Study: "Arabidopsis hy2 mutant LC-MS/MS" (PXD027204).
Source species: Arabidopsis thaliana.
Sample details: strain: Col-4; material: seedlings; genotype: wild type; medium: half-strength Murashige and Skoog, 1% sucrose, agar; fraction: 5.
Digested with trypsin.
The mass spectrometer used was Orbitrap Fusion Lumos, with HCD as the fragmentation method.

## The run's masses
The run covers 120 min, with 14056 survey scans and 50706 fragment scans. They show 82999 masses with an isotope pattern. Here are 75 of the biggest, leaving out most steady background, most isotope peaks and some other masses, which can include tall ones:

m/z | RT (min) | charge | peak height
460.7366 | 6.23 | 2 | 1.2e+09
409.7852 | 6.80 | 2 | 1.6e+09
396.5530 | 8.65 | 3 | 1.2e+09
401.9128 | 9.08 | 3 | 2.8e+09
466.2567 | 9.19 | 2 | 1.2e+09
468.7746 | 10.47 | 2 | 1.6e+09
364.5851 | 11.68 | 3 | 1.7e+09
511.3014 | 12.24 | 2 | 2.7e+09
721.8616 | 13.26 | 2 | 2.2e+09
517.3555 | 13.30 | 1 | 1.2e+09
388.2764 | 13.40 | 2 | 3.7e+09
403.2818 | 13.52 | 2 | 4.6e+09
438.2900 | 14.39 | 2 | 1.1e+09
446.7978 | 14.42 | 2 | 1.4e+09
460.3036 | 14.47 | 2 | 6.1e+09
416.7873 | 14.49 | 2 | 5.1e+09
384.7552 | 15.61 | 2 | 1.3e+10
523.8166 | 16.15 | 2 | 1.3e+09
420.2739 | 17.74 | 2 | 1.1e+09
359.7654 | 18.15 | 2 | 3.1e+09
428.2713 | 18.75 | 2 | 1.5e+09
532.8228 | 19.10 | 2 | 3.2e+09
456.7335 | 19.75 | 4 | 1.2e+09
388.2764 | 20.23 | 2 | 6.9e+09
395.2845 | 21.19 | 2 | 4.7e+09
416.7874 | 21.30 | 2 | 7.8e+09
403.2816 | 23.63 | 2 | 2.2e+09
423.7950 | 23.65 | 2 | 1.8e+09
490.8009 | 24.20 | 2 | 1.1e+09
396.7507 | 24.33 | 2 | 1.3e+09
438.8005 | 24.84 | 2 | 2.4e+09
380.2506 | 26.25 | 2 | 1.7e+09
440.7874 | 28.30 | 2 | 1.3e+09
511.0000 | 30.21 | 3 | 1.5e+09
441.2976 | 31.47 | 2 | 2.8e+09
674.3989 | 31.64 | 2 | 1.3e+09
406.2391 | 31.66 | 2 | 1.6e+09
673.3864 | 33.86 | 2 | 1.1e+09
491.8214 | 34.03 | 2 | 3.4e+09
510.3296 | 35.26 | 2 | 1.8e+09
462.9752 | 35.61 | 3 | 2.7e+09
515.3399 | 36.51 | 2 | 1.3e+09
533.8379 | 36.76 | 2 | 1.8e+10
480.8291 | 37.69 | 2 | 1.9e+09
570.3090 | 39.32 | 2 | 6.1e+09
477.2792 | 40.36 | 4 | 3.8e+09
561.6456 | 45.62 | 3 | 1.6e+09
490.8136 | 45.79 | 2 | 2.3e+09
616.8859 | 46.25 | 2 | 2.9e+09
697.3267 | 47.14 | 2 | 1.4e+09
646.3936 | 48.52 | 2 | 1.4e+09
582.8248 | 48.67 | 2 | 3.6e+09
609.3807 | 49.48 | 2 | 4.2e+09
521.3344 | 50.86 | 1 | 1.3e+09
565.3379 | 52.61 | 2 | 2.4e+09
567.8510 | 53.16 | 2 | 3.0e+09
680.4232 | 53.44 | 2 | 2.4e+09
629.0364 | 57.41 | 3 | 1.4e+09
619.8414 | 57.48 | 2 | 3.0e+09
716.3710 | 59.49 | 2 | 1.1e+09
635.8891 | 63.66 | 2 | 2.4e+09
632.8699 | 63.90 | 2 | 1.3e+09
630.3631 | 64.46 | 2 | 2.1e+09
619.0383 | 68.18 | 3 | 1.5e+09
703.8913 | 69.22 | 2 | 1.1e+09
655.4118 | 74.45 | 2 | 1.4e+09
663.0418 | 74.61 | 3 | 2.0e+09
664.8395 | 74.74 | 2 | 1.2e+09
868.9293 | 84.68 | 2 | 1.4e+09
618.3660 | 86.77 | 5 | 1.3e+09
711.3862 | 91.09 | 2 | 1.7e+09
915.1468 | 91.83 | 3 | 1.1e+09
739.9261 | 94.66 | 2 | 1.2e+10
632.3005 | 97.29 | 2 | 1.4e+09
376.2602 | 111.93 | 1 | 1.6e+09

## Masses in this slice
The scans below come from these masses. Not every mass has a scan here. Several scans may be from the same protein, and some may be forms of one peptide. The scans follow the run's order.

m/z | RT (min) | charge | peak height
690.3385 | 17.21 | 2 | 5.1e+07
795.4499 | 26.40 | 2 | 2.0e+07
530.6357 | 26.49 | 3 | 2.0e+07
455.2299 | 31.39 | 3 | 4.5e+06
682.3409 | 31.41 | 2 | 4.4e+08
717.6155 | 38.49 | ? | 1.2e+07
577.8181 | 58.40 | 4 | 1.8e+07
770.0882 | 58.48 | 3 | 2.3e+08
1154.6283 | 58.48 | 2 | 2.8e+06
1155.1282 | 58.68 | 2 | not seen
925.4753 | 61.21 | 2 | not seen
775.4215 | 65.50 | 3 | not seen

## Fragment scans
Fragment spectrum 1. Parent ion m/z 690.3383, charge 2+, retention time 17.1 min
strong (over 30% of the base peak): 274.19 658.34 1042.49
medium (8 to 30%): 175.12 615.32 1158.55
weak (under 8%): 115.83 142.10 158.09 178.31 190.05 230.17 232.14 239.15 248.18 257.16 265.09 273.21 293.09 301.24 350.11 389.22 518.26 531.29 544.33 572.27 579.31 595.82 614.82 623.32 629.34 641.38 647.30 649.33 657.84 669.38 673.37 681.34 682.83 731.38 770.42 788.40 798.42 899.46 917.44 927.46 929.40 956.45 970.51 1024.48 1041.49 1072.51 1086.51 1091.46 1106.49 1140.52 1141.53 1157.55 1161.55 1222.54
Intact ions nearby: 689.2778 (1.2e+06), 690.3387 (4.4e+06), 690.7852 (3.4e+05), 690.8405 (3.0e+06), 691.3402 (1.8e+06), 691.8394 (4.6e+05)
Shortlist:
  (+42.01)-M(+15.99)EGK(+229.16)EEDVR (prob. 0.99)
Annotation:
274.19	y2
658.34	precursor-CH4SO++
1042.49	b7-CH4SO
175.12	y1
230.17	whole tag
1106.49	b7
257.16	y2-NH3
927.46	b6-CH4SO
531.29	y7++
798.42	b5-CH4SO
669.38	b4-CH4SO
389.22	y3
158.09	y1-NH3
518.26	y4
190.05	b1
595.82	y8++
647.30	y5
731.38	K(+229.16)EED internal
544.33	EGK(+229.16) internal
673.37	EGK(+229.16)E internal
681.34	precursor-H2O++

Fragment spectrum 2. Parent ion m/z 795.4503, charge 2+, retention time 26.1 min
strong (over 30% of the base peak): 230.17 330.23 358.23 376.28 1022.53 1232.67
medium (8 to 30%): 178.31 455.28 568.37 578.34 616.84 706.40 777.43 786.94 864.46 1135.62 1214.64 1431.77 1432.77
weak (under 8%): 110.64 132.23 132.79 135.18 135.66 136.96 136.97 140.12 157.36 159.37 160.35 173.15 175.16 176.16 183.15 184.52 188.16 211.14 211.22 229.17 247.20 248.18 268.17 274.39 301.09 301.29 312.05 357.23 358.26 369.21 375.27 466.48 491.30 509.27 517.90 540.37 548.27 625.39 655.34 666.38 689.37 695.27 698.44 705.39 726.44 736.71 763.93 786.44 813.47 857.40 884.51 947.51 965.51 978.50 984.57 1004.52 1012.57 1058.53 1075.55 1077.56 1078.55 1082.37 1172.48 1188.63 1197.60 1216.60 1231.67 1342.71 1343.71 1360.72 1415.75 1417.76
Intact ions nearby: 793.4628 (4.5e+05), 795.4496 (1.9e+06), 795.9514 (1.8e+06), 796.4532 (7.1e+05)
Shortlist:
  (+229.16)-QPIGTSAQSDK(+229.16) (prob. 0.99)
Annotation:
358.23	b1
1232.67	y10
230.17	whole tag
330.23	a1
376.28	y1
1022.53	y8
578.34	y3
864.46	y6
568.37	b3
706.40	y4
786.94	precursor-NH3++
777.43	y5
616.84	y10++
1135.62	y9
455.28	b2
965.51	y7
625.39	b4
786.44	precursor-H2O++
183.15	PI-CO internal
491.30	y2
884.51	b7
540.37	a3
813.47	b6
726.44	b5
211.14	PI internal
1012.57	b8
1004.52	y8-H2O
689.37	y4-NH3
698.44	a5
268.17	PIG internal
984.57	a8
947.51	y7-H2O
1197.60	b10-NH3
369.21	PIGT internal

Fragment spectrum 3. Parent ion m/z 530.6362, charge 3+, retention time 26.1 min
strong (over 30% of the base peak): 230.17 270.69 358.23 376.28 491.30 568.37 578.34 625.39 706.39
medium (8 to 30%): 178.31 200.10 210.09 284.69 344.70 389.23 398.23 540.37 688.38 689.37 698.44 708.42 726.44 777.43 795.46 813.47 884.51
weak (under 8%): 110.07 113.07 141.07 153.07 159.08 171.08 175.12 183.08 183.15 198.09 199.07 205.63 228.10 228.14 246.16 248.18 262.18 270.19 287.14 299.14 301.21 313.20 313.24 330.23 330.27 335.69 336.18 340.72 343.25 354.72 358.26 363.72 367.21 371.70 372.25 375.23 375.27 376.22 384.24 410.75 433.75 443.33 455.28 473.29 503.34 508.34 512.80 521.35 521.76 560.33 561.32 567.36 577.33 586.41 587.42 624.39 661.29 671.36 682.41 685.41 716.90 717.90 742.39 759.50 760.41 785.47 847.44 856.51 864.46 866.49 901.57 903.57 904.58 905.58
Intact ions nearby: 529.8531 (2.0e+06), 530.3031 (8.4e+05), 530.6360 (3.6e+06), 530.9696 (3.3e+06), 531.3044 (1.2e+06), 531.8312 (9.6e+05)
Same neutral mass as scan 2, in a different charge state and at about the same time. Recurring here: scan 2's b6, b7, y1, y2, y3, y4, y5 and y6.
Shortlist:
  (+229.16)-QPIGTSAQSDK(+229.16) (prob. 0.99)
Annotation:
578.34	y3
358.23	b1
376.28	y1
568.37	b3
491.30	y2
625.39	b4
230.17	whole tag
706.39	y4
689.37	y4-NH3
795.46	b6-H2O
726.44	b5
813.47	b6
884.51	b7
344.70	y4-H2O++
708.42	b5-H2O
688.38	y4-H2O
200.10	AQ internal
777.43	y5
540.37	a3
698.44	a5
455.28	b2
159.08	GT internal
866.49	b7-H2O
473.29	y2-H2O
330.23	a1
856.51	a7
560.33	y3-H2O
785.47	a6
246.16	y2++
864.46	y6
847.44	y6-NH3
287.14	SAQ internal
141.07	GT-H2O internal
760.41	y5-NH3

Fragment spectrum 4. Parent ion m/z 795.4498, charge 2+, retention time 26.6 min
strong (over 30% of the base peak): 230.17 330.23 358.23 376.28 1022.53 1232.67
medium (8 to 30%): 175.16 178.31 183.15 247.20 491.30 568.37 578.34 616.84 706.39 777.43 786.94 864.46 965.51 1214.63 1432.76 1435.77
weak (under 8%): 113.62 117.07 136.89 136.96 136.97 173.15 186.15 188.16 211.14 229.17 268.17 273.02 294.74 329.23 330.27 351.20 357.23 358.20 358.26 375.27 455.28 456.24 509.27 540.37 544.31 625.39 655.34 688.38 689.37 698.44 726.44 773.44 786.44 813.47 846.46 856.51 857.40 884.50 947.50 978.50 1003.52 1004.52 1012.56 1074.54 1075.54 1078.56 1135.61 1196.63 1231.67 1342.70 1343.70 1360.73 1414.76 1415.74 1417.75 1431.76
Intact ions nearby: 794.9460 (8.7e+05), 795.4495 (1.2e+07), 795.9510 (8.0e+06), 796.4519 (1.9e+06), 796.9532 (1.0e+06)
The same precursor as scan 2. Recurring here: scan 2's y4, y5, y6, y7, y8, y9, y10 and y10++.
Shortlist:
  (+229.16)-QPIGTSAQSDK(+229.16) (prob. 0.99)
Annotation:
358.23	b1
1232.67	y10
230.17	whole tag
330.23	a1
376.28	y1
1022.53	y8
578.34	y3
1214.63	b10
864.46	y6
706.39	y4
786.94	precursor-NH3++
568.37	b3
777.43	y5
491.30	y2
183.15	PI-CO internal
616.84	y10++
965.51	y7
455.28	b2
1135.61	y9
540.37	a3
625.39	b4
786.44	precursor-H2O++
813.47	b6
1012.56	b8
726.44	b5
268.17	PIG internal
884.50	b7
211.14	PI internal
1004.52	y8-H2O
846.46	y6-H2O
689.37	y4-NH3
698.44	a5
947.50	y7-H2O
856.51	a7
688.38	y4-H2O
456.24	PIGTS internal

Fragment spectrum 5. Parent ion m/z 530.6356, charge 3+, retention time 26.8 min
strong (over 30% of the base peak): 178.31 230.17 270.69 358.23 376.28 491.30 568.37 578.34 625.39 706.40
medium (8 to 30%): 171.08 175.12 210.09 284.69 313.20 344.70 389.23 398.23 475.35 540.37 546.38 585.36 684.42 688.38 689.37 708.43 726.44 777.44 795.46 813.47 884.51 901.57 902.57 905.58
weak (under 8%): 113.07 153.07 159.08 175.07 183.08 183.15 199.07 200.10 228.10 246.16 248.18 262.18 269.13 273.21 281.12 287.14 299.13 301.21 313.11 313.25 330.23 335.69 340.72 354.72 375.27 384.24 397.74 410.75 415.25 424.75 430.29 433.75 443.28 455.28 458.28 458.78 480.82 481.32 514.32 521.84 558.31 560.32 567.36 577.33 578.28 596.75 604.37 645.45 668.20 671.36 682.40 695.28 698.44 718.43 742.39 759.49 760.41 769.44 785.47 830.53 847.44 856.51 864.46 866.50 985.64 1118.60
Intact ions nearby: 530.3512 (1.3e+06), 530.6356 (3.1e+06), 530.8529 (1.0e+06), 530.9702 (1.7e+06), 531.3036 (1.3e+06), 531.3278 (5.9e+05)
Same neutral mass as scan 4, at another charge and at about the same time. The peaks in common include scan 4's b6, b7, y1, y2, y3, y4, y5 and y6.
Shortlist:
  (+229.16)-QPIGTSAQSDK(+229.16) (prob. 0.99)
Annotation:
578.34	y3
358.23	b1
376.28	y1
568.37	b3
230.17	whole tag
491.30	y2
706.40	y4
625.39	b4
795.46	b6-H2O
689.37	y4-NH3
813.47	b6
726.44	b5
884.51	b7
708.43	b5-H2O
777.44	y5
344.70	y4-H2O++
688.38	y4-H2O
540.37	a3
287.14	SAQ internal
455.28	b2
200.10	AQ internal
866.50	b7-H2O
330.23	a1
159.08	GT internal
864.46	y6
269.13	SAQ-H2O internal
856.51	a7
698.44	a5
560.32	y3-H2O
847.44	y6-NH3
246.16	y2++
785.47	a6
1118.60	y9-NH3

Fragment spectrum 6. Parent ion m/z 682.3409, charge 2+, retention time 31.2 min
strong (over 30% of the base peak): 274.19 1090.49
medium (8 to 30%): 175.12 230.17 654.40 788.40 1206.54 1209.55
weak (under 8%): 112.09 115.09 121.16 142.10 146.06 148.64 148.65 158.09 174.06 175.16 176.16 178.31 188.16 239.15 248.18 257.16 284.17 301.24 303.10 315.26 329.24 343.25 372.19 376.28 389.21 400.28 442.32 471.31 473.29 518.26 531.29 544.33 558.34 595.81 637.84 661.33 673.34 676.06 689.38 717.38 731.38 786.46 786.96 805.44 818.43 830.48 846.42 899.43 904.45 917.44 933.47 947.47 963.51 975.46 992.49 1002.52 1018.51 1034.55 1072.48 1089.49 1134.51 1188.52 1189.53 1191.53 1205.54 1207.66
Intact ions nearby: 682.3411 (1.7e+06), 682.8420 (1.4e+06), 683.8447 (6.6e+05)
Compared with scan 1, the neutral mass is about 15.99 Da lighter. Shared peaks include scan 1's y1, y2, y3, y4, y7++ and y8++. Moved by the same mass: that scan's b1 to 174.06, b7 to 1090.49.
Shortlist:
  (+42.01)-MEGK(+229.16)EEDVR (prob. 0.99)
Annotation:
274.19	y2
1090.49	b7
230.17	whole tag
175.12	y1
975.46	b6
531.29	y7++
717.38	b4
846.42	b5
257.16	y2-NH3
389.21	y3
158.09	y1-NH3
818.43	a5
518.26	y4
174.06	b1
1072.48	b7-H2O
146.06	a1
947.47	a6
689.38	a4
673.34	precursor-H2O++
544.33	EGK(+229.16) internal
595.81	y8++
731.38	K(+229.16)EED internal
372.19	y3-NH3
112.09	R-NH3 immonium
303.10	b2

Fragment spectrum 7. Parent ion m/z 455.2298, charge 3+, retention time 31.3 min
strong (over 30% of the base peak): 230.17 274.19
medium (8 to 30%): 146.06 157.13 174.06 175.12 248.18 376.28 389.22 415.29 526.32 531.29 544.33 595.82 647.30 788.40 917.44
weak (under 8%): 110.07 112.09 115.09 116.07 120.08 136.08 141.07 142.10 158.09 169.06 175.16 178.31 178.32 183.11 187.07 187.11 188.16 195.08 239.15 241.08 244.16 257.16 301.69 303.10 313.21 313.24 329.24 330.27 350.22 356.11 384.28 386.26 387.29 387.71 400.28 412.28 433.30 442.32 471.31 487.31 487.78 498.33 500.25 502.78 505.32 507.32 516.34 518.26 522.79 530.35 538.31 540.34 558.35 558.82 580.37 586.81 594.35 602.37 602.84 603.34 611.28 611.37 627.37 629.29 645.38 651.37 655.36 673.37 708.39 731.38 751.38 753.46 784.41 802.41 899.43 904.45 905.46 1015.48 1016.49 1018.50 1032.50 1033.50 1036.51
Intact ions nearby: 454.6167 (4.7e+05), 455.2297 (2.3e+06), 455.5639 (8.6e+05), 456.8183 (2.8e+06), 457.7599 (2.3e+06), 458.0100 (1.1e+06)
The same neutral mass as scan 6, in a different charge state and at about the same time. Shared peaks include that scan's b1, b2, y1, y2, y3, y4, y7++ and y8++.
Shortlist:
  (+42.01)-MEGK(+229.16)EEDVR (prob. 0.99)
Annotation:
274.19	y2
230.17	whole tag
175.12	y1
146.06	a1
544.33	EGK(+229.16) internal
595.82	y8++
531.29	y7++
174.06	b1
647.30	y5
389.22	y3
526.32	EGK(+229.16)-H2O internal
415.29	GK(+229.16) internal
518.26	y4
169.06	EG-H2O internal
158.09	y1-NH3
257.16	y2-NH3
586.81	y8-H2O++
673.37	EGK(+229.16)E internal
731.38	K(+229.16)EED internal
629.29	y5-H2O
502.78	y6++
500.25	y4-H2O
487.31	K(+229.16)E internal
387.29	GK(+229.16)-CO internal
303.10	b2
112.09	R-NH3 immonium
187.07	EG internal

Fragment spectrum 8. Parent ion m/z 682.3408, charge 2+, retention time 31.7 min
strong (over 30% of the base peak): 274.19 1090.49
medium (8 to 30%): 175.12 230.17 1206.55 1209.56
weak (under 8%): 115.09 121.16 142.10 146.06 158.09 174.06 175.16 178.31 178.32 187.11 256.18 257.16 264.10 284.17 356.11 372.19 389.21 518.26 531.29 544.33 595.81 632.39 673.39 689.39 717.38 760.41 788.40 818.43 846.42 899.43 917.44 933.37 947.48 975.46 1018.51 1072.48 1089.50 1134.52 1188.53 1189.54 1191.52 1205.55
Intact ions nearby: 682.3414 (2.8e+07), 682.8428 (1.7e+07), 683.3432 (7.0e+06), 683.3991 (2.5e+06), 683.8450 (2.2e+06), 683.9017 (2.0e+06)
The same precursor as scan 6. The peaks in common include that scan's b6, b7, y1, y2, y3, y4, y7++ and y8++.
Shortlist:
  (+42.01)-MEGK(+229.16)EEDVR (prob. 0.99)
Annotation:
274.19	y2
1090.49	b7
175.12	y1
230.17	whole tag
975.46	b6
717.38	b4
257.16	y2-NH3
846.42	b5
531.29	y7++
146.06	a1
689.39	a4
158.09	y1-NH3
389.21	y3
174.06	b1
518.26	y4
818.43	a5
1072.48	b7-H2O
544.33	EGK(+229.16) internal
947.48	a6
595.81	y8++
372.19	y3-NH3
256.18	y2-H2O

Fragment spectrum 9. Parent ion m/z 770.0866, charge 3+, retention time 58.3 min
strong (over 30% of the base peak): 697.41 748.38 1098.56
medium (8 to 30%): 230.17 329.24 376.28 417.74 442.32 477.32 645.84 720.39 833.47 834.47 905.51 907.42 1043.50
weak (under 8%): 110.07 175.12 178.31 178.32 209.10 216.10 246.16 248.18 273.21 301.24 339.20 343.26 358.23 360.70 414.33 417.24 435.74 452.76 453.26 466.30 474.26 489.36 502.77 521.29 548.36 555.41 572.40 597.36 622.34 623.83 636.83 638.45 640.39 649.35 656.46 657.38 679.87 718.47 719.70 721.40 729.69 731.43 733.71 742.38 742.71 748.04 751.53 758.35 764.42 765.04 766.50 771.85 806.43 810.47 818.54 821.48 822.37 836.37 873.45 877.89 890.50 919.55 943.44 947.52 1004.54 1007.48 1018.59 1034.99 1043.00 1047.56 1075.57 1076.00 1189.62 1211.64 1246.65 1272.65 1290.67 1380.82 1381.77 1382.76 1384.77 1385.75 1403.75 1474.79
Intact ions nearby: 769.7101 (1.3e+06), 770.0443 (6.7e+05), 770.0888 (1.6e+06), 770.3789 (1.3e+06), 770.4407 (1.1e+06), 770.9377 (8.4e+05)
Shortlist:
  (+229.16)-QYQALGGGANTIAHGYTK(+229.16) (prob. 0.99)
Annotation:
697.41	y4
834.47	y5
230.17	whole tag
905.51	y6
833.47	b5
720.39	b4
417.74	y5++
477.32	y2
376.28	y1
640.39	y3
110.07	H immonium
1075.57	b9
1474.79	b13
890.50	b6
1290.67	b11
947.52	b7
1189.62	b10
1403.75	b12
1004.54	b8
358.23	b1
649.35	b3
453.26	y6++
1018.59	y7
1385.75	b12-H2O
521.29	b2
764.42	precursor-NH3+++
806.43	b14++
1272.65	b11-H2O
Probable co-eluting peptide: (+229.16)-TYQVVVAATK(+229.16) (2+, m/z 769.47): y3 548.36, b3 622.34, y5 718.47, b4 721.40, b6 919.55

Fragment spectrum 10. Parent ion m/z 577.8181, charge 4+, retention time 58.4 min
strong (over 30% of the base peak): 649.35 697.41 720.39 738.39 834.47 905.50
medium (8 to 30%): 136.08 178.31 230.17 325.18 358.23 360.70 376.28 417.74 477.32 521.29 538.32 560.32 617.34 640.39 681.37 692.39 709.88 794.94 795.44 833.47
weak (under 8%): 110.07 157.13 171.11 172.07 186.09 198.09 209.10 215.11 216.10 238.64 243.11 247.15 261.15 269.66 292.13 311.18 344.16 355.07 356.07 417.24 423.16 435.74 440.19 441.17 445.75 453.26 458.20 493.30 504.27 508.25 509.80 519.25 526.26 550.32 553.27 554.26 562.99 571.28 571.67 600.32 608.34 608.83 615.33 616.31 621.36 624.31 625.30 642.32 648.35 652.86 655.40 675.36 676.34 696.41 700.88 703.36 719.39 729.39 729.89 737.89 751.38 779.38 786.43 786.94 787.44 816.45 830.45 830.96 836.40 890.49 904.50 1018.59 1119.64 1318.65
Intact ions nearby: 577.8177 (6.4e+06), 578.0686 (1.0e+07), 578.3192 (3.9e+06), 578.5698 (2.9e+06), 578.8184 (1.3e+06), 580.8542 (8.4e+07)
Same neutral mass as scan 9, at another charge and at about the same time. Recurring here: that scan's y2, y3, y4, y5, y5++, y6, y6++ and y7.
Shortlist:
  (+229.16)-QYQALGGGANTIAHGYTK(+229.16) (prob. 0.99)
Annotation:
720.39	b4
738.39	y13++
649.35	b3
697.41	y4
834.47	y5
905.50	y6
521.29	b2
358.23	b1
709.88	y12++
417.74	y5++
376.28	y1
477.32	y2
136.08	Y immonium
640.39	y3
617.34	y9++
795.44	y14++ isotope
692.39	a4
833.47	b5
681.37	y11++
794.94	y14++
560.32	y8++
230.17	whole tag
729.89	y13-NH3++
453.26	y6++
1018.59	y7
729.39	y13-H2O++
509.80	y7++
608.83	y9-NH3++
621.36	a3
703.36	b4-NH3
652.86	y10++
830.96	y15++ isotope
110.07	H immonium
243.11	GAN internal
890.49	b6
493.30	a2
830.45	y15++
216.10	NT internal
608.34	y9-H2O++
1119.64	y8
172.07	GGG internal
292.13	YQ internal
816.45	b5-NH3
209.10	AH internal
504.27	b2-NH3
786.94	y14-NH3++ isotope
700.88	y12-H2O++
344.16	GANT internal
198.09	NT-H2O internal
186.09	AN internal
786.43	y14-NH3++
171.11	LG internal

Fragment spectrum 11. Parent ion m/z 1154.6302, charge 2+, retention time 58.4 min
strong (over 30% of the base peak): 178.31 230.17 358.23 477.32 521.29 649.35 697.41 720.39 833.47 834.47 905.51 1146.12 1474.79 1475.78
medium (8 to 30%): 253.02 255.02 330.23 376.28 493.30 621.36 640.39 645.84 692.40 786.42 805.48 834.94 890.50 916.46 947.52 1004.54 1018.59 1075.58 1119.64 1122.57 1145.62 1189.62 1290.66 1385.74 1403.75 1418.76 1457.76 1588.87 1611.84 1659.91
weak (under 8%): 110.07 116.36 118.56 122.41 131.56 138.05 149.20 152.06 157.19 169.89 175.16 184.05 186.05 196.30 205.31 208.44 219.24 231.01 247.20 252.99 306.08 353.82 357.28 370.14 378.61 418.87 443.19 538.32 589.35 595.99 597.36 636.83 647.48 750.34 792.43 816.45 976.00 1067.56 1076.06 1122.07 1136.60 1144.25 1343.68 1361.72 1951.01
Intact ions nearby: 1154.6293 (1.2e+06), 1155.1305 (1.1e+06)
The same neutral mass as scan 10, in a different charge state and at about the same time. Recurring here: scan 10's y1, y2, y3, y4, y5, y6, y7 and y8.
Shortlist:
  (+229.16)-QYQALGGGANTIAHGYTK(+229.16) (prob. 0.99)
Annotation:
697.41	y4
834.47	y5
649.35	b3
720.39	b4
905.51	y6
230.17	whole tag
1475.78	y13
358.23	b1
833.47	b5
1146.12	precursor-NH3++
521.29	b2
477.32	y2
1474.79	b13
1403.75	b12
1145.62	precursor-H2O++
890.50	b6
640.39	y3
1290.66	b11
330.23	a1
621.36	a3
1588.87	y14
1189.62	b10
376.28	y1
947.52	b7
1611.84	b14
1018.59	y7
1075.58	b9
805.48	a5
1659.91	y15
834.94	b15++
1385.74	b12-H2O
1119.64	y8
692.40	a4
1004.54	b8
493.30	a2
1418.76	y12
1457.76	b13-NH3
786.42	y14-NH3++
916.46	b16++
816.45	b5-NH3
110.07	H immonium

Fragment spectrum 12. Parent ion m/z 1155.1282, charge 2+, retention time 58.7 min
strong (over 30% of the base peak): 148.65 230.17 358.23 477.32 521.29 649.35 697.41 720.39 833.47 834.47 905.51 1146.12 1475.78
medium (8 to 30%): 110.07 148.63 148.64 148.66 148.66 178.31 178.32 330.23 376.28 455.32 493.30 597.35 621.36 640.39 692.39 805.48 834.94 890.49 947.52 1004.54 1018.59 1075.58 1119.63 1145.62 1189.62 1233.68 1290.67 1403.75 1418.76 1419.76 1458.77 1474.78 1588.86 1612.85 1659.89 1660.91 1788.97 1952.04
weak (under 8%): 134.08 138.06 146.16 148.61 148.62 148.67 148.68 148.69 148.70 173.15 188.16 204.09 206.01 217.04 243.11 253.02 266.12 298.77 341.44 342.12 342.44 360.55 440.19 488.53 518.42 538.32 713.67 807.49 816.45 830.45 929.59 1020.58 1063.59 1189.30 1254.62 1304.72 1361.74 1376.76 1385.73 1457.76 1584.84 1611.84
Shortlist:
  (+229.16)-QYQALGGGANTIAHGYTK(+229.16) with an M+1 precursor (prob. 0.99)
Annotation:
697.41	y4
834.47	y5
720.39	b4
230.17	whole tag
649.35	b3
358.23	b1
905.51	y6
1475.78	y13
833.47	b5
521.29	b2
1146.12	precursor-NH3++
477.32	y2
376.28	y1
1290.67	b11
1474.78	b13
330.23	a1
890.49	b6
621.36	a3
1189.62	b10
692.39	a4
1403.75	b12
1018.59	y7
1588.86	y14
640.39	y3
1075.58	b9
1660.91	y15 isotope
1004.54	b8
493.30	a2
1419.76	y12 isotope
1119.63	y8
834.94	b15++
1233.68	y9
110.07	H immonium
1418.76	y12
1145.62	precursor-H2O++
1659.89	y15
805.48	a5
1458.77	y13-NH3
1612.85	b14 isotope
947.52	b7
816.45	b5-NH3
1361.74	y11
1457.76	b13-NH3
1385.73	b12-H2O
1611.84	b14
1304.72	y10
830.45	y15++
243.11	GAN internal
266.12	AHG internal

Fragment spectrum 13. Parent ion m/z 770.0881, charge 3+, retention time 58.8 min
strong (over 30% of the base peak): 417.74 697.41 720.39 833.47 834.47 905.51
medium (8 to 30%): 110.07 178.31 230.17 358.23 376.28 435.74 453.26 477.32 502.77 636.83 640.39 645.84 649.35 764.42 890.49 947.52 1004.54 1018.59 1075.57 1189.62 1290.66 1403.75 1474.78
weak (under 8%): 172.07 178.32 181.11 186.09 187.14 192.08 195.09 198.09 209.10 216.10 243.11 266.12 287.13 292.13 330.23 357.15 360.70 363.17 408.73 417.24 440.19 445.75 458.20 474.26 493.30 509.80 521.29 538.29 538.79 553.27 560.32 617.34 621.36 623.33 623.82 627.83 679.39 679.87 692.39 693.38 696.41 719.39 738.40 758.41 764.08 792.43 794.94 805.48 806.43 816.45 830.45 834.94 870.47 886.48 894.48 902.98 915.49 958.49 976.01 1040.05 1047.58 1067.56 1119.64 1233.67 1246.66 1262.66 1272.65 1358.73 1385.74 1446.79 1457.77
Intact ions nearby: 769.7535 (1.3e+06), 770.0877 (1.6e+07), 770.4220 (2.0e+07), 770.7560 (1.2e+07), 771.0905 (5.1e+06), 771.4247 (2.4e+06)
Same neutral mass as scan 10, in a different charge state and at about the same time. Shared peaks include that scan's y7, y7++, y8, y8++, y9++, y13++, y14++ and y15++.
Shortlist:
  (+229.16)-QYQALGGGANTIAHGYTK(+229.16) (prob. 0.99)
Annotation:
697.41	y4
834.47	y5
417.74	y5++
905.51	y6
833.47	b5
720.39	b4
477.32	y2
1075.57	b9
110.07	H immonium
640.39	y3
1474.78	b13
1290.66	b11
649.35	b3
890.49	b6
1004.54	b8
230.17	whole tag
764.42	precursor-NH3+++
1403.75	b12
358.23	b1
947.52	b7
376.28	y1
453.26	y6++
1189.62	b10
1018.59	y7
764.08	precursor-H2O+++
521.29	b2
1272.65	b11-H2O
209.10	AH internal
216.10	NT internal
806.43	b14++
738.40	y13++
195.09	HG internal
834.94	b15++
408.73	y5-H2O++
509.80	y7++
1457.77	b13-NH3
330.23	a1
976.01	y17++
794.94	y14++
181.11	AH-CO internal
1262.66	a11
1385.74	b12-H2O
617.34	y9++
816.45	b5-NH3
243.11	GAN internal
198.09	NT-H2O internal
186.09	AN internal
363.17	YQA internal
1119.64	y8
830.45	y15++
1047.58	a9
560.32	y8++
692.39	a4
1233.67	y9
266.12	AHG internal
894.48	y16++
621.36	a3
805.48	a5
292.13	YQ internal
493.30	a2
172.07	GGG internal
1446.79	a13
287.13	ANT internal

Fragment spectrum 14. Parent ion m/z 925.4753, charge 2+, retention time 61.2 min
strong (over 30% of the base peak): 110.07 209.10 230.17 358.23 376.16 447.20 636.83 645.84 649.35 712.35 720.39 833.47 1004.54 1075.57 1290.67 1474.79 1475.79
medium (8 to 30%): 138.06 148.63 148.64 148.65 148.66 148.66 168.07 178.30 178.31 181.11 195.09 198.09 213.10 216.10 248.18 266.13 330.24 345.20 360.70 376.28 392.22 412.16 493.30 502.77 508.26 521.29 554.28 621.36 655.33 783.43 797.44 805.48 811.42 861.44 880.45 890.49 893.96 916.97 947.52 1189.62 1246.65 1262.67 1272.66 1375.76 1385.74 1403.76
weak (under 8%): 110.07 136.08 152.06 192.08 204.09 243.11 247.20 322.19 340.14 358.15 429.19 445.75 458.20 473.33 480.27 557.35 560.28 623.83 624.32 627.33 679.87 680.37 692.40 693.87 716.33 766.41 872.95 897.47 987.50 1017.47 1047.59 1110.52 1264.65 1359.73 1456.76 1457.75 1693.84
Compared with scan 9, this peptide measures about 458.30 Da lighter. Recurring here: that scan's b6, b7, b8, b9, b10, b11, b12 and b13. Moved by the same mass: that scan's y5 to 376.16 (y3 here), y6 to 447.20 (y4 here), y7 to 560.28 (y5 here).
Shortlist:
  (+229.16)-QYQALGGGANTIAHGY (prob. 0.99)
Annotation:
110.07	H immonium
376.16	y3
833.47	b5
720.39	b4
649.35	b3
230.17	whole tag
1290.67	b11
358.23	b1
1475.79	b13 isotope
209.10	AH internal
1004.54	b8
447.20	y4
1075.57	b9
1474.79	b13
890.49	b6
1189.62	b10
195.09	HG internal
1403.76	b12
947.52	b7
521.29	b2
1272.66	b11-H2O
1375.76	a12
181.11	AH-CO internal
1385.74	b12-H2O
1262.67	a11
266.13	AHG internal
216.10	NT internal
330.24	a1
621.36	a3
916.97	precursor-NH3++
805.48	a5
493.30	a2
198.09	NT-H2O internal
358.15	y3-H2O
560.28	y5
429.19	y4-H2O
243.11	GAN internal
1457.75	b13-NH3
692.40	a4
136.08	Y immonium
322.19	IAH internal
1047.59	a9

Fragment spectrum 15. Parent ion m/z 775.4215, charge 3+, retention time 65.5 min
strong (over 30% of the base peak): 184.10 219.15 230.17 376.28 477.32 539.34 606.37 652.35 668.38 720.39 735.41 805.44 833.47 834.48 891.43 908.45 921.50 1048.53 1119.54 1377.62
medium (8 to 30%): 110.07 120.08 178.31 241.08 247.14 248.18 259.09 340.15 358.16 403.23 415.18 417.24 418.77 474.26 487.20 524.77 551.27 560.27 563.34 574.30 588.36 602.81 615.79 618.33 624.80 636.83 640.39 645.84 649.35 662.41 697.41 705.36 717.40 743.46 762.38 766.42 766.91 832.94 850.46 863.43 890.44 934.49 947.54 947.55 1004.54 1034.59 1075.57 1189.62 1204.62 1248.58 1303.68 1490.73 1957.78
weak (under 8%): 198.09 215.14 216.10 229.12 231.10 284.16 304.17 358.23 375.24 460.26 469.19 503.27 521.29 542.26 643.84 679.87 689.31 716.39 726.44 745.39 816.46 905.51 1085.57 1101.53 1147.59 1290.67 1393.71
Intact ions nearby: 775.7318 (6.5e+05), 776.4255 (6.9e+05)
Compared with scan 11, the neutral mass is about 16.00 Da heavier. The peaks in common include that scan's b8, b9, b10, b11, y1, y2, y3 and y4. Shifted by that mass: scan 11's y5 to 850.46, y6 to 921.50, y7 to 1034.59.
Shortlist:
  (+229.16)-QYQALGGGANTIAH(+15.99)GYTK(+229.16) (prob. 0.70)
Annotation:
376.28	y1
477.32	y2
230.17	whole tag
921.50	y6
720.39	b4
652.35	y10-NH3++
833.47	b5
697.41	y4
1075.57	b9
649.35	b3
850.46	y5
1189.62	b10
1004.54	b8
1303.68	y10-NH3
1034.59	y7
640.39	y3
110.07	H immonium
358.23	b1
521.29	b2
1290.67	b11

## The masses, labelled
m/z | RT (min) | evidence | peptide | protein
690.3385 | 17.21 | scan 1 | (+42.01)-M(+15.99)EGK(+229.16)EEDVR | PIP1-2 (or a close relative)
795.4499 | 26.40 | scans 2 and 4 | (+229.16)-QPIGTSAQSDK(+229.16) | PIP1-2 (or a close relative)
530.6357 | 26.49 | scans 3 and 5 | (+229.16)-QPIGTSAQSDK(+229.16) | PIP1-2 (or a close relative)
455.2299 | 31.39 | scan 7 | (+42.01)-MEGK(+229.16)EEDVR | PIP1-2 (or a close relative)
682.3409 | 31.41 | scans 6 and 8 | (+42.01)-MEGK(+229.16)EEDVR | PIP1-2 (or a close relative)
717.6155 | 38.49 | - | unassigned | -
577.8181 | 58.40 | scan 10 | (+229.16)-QYQALGGGANTIAHGYTK(+229.16) | PIP1-2
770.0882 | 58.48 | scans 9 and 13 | (+229.16)-QYQALGGGANTIAHGYTK(+229.16) | PIP1-2
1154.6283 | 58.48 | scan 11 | (+229.16)-QYQALGGGANTIAHGYTK(+229.16) | PIP1-2
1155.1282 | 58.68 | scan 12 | (+229.16)-QYQALGGGANTIAHGYTK(+229.16) with an M+1 precursor | PIP1-2
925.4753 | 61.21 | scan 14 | (+229.16)-QYQALGGGANTIAHGY | PIP1-2
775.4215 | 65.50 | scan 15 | (+229.16)-QYQALGGGANTIAH(+15.99)GYTK(+229.16) (uncertain) | PIP1-2, if the peptide is right

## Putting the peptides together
- Scans 1, 2, 3, 4, 5, 6, 7, 8, 9, 10, 11, 12, 13 and 14: 4 peptides of Aquaporin PIP1-2 (PIP1-2, Q06611). These scans cover residues 1-9, 19-29 and 157-174 of its 286 residues. 2 of the peptides could also come from a close relative. Scan 15 may belong here too.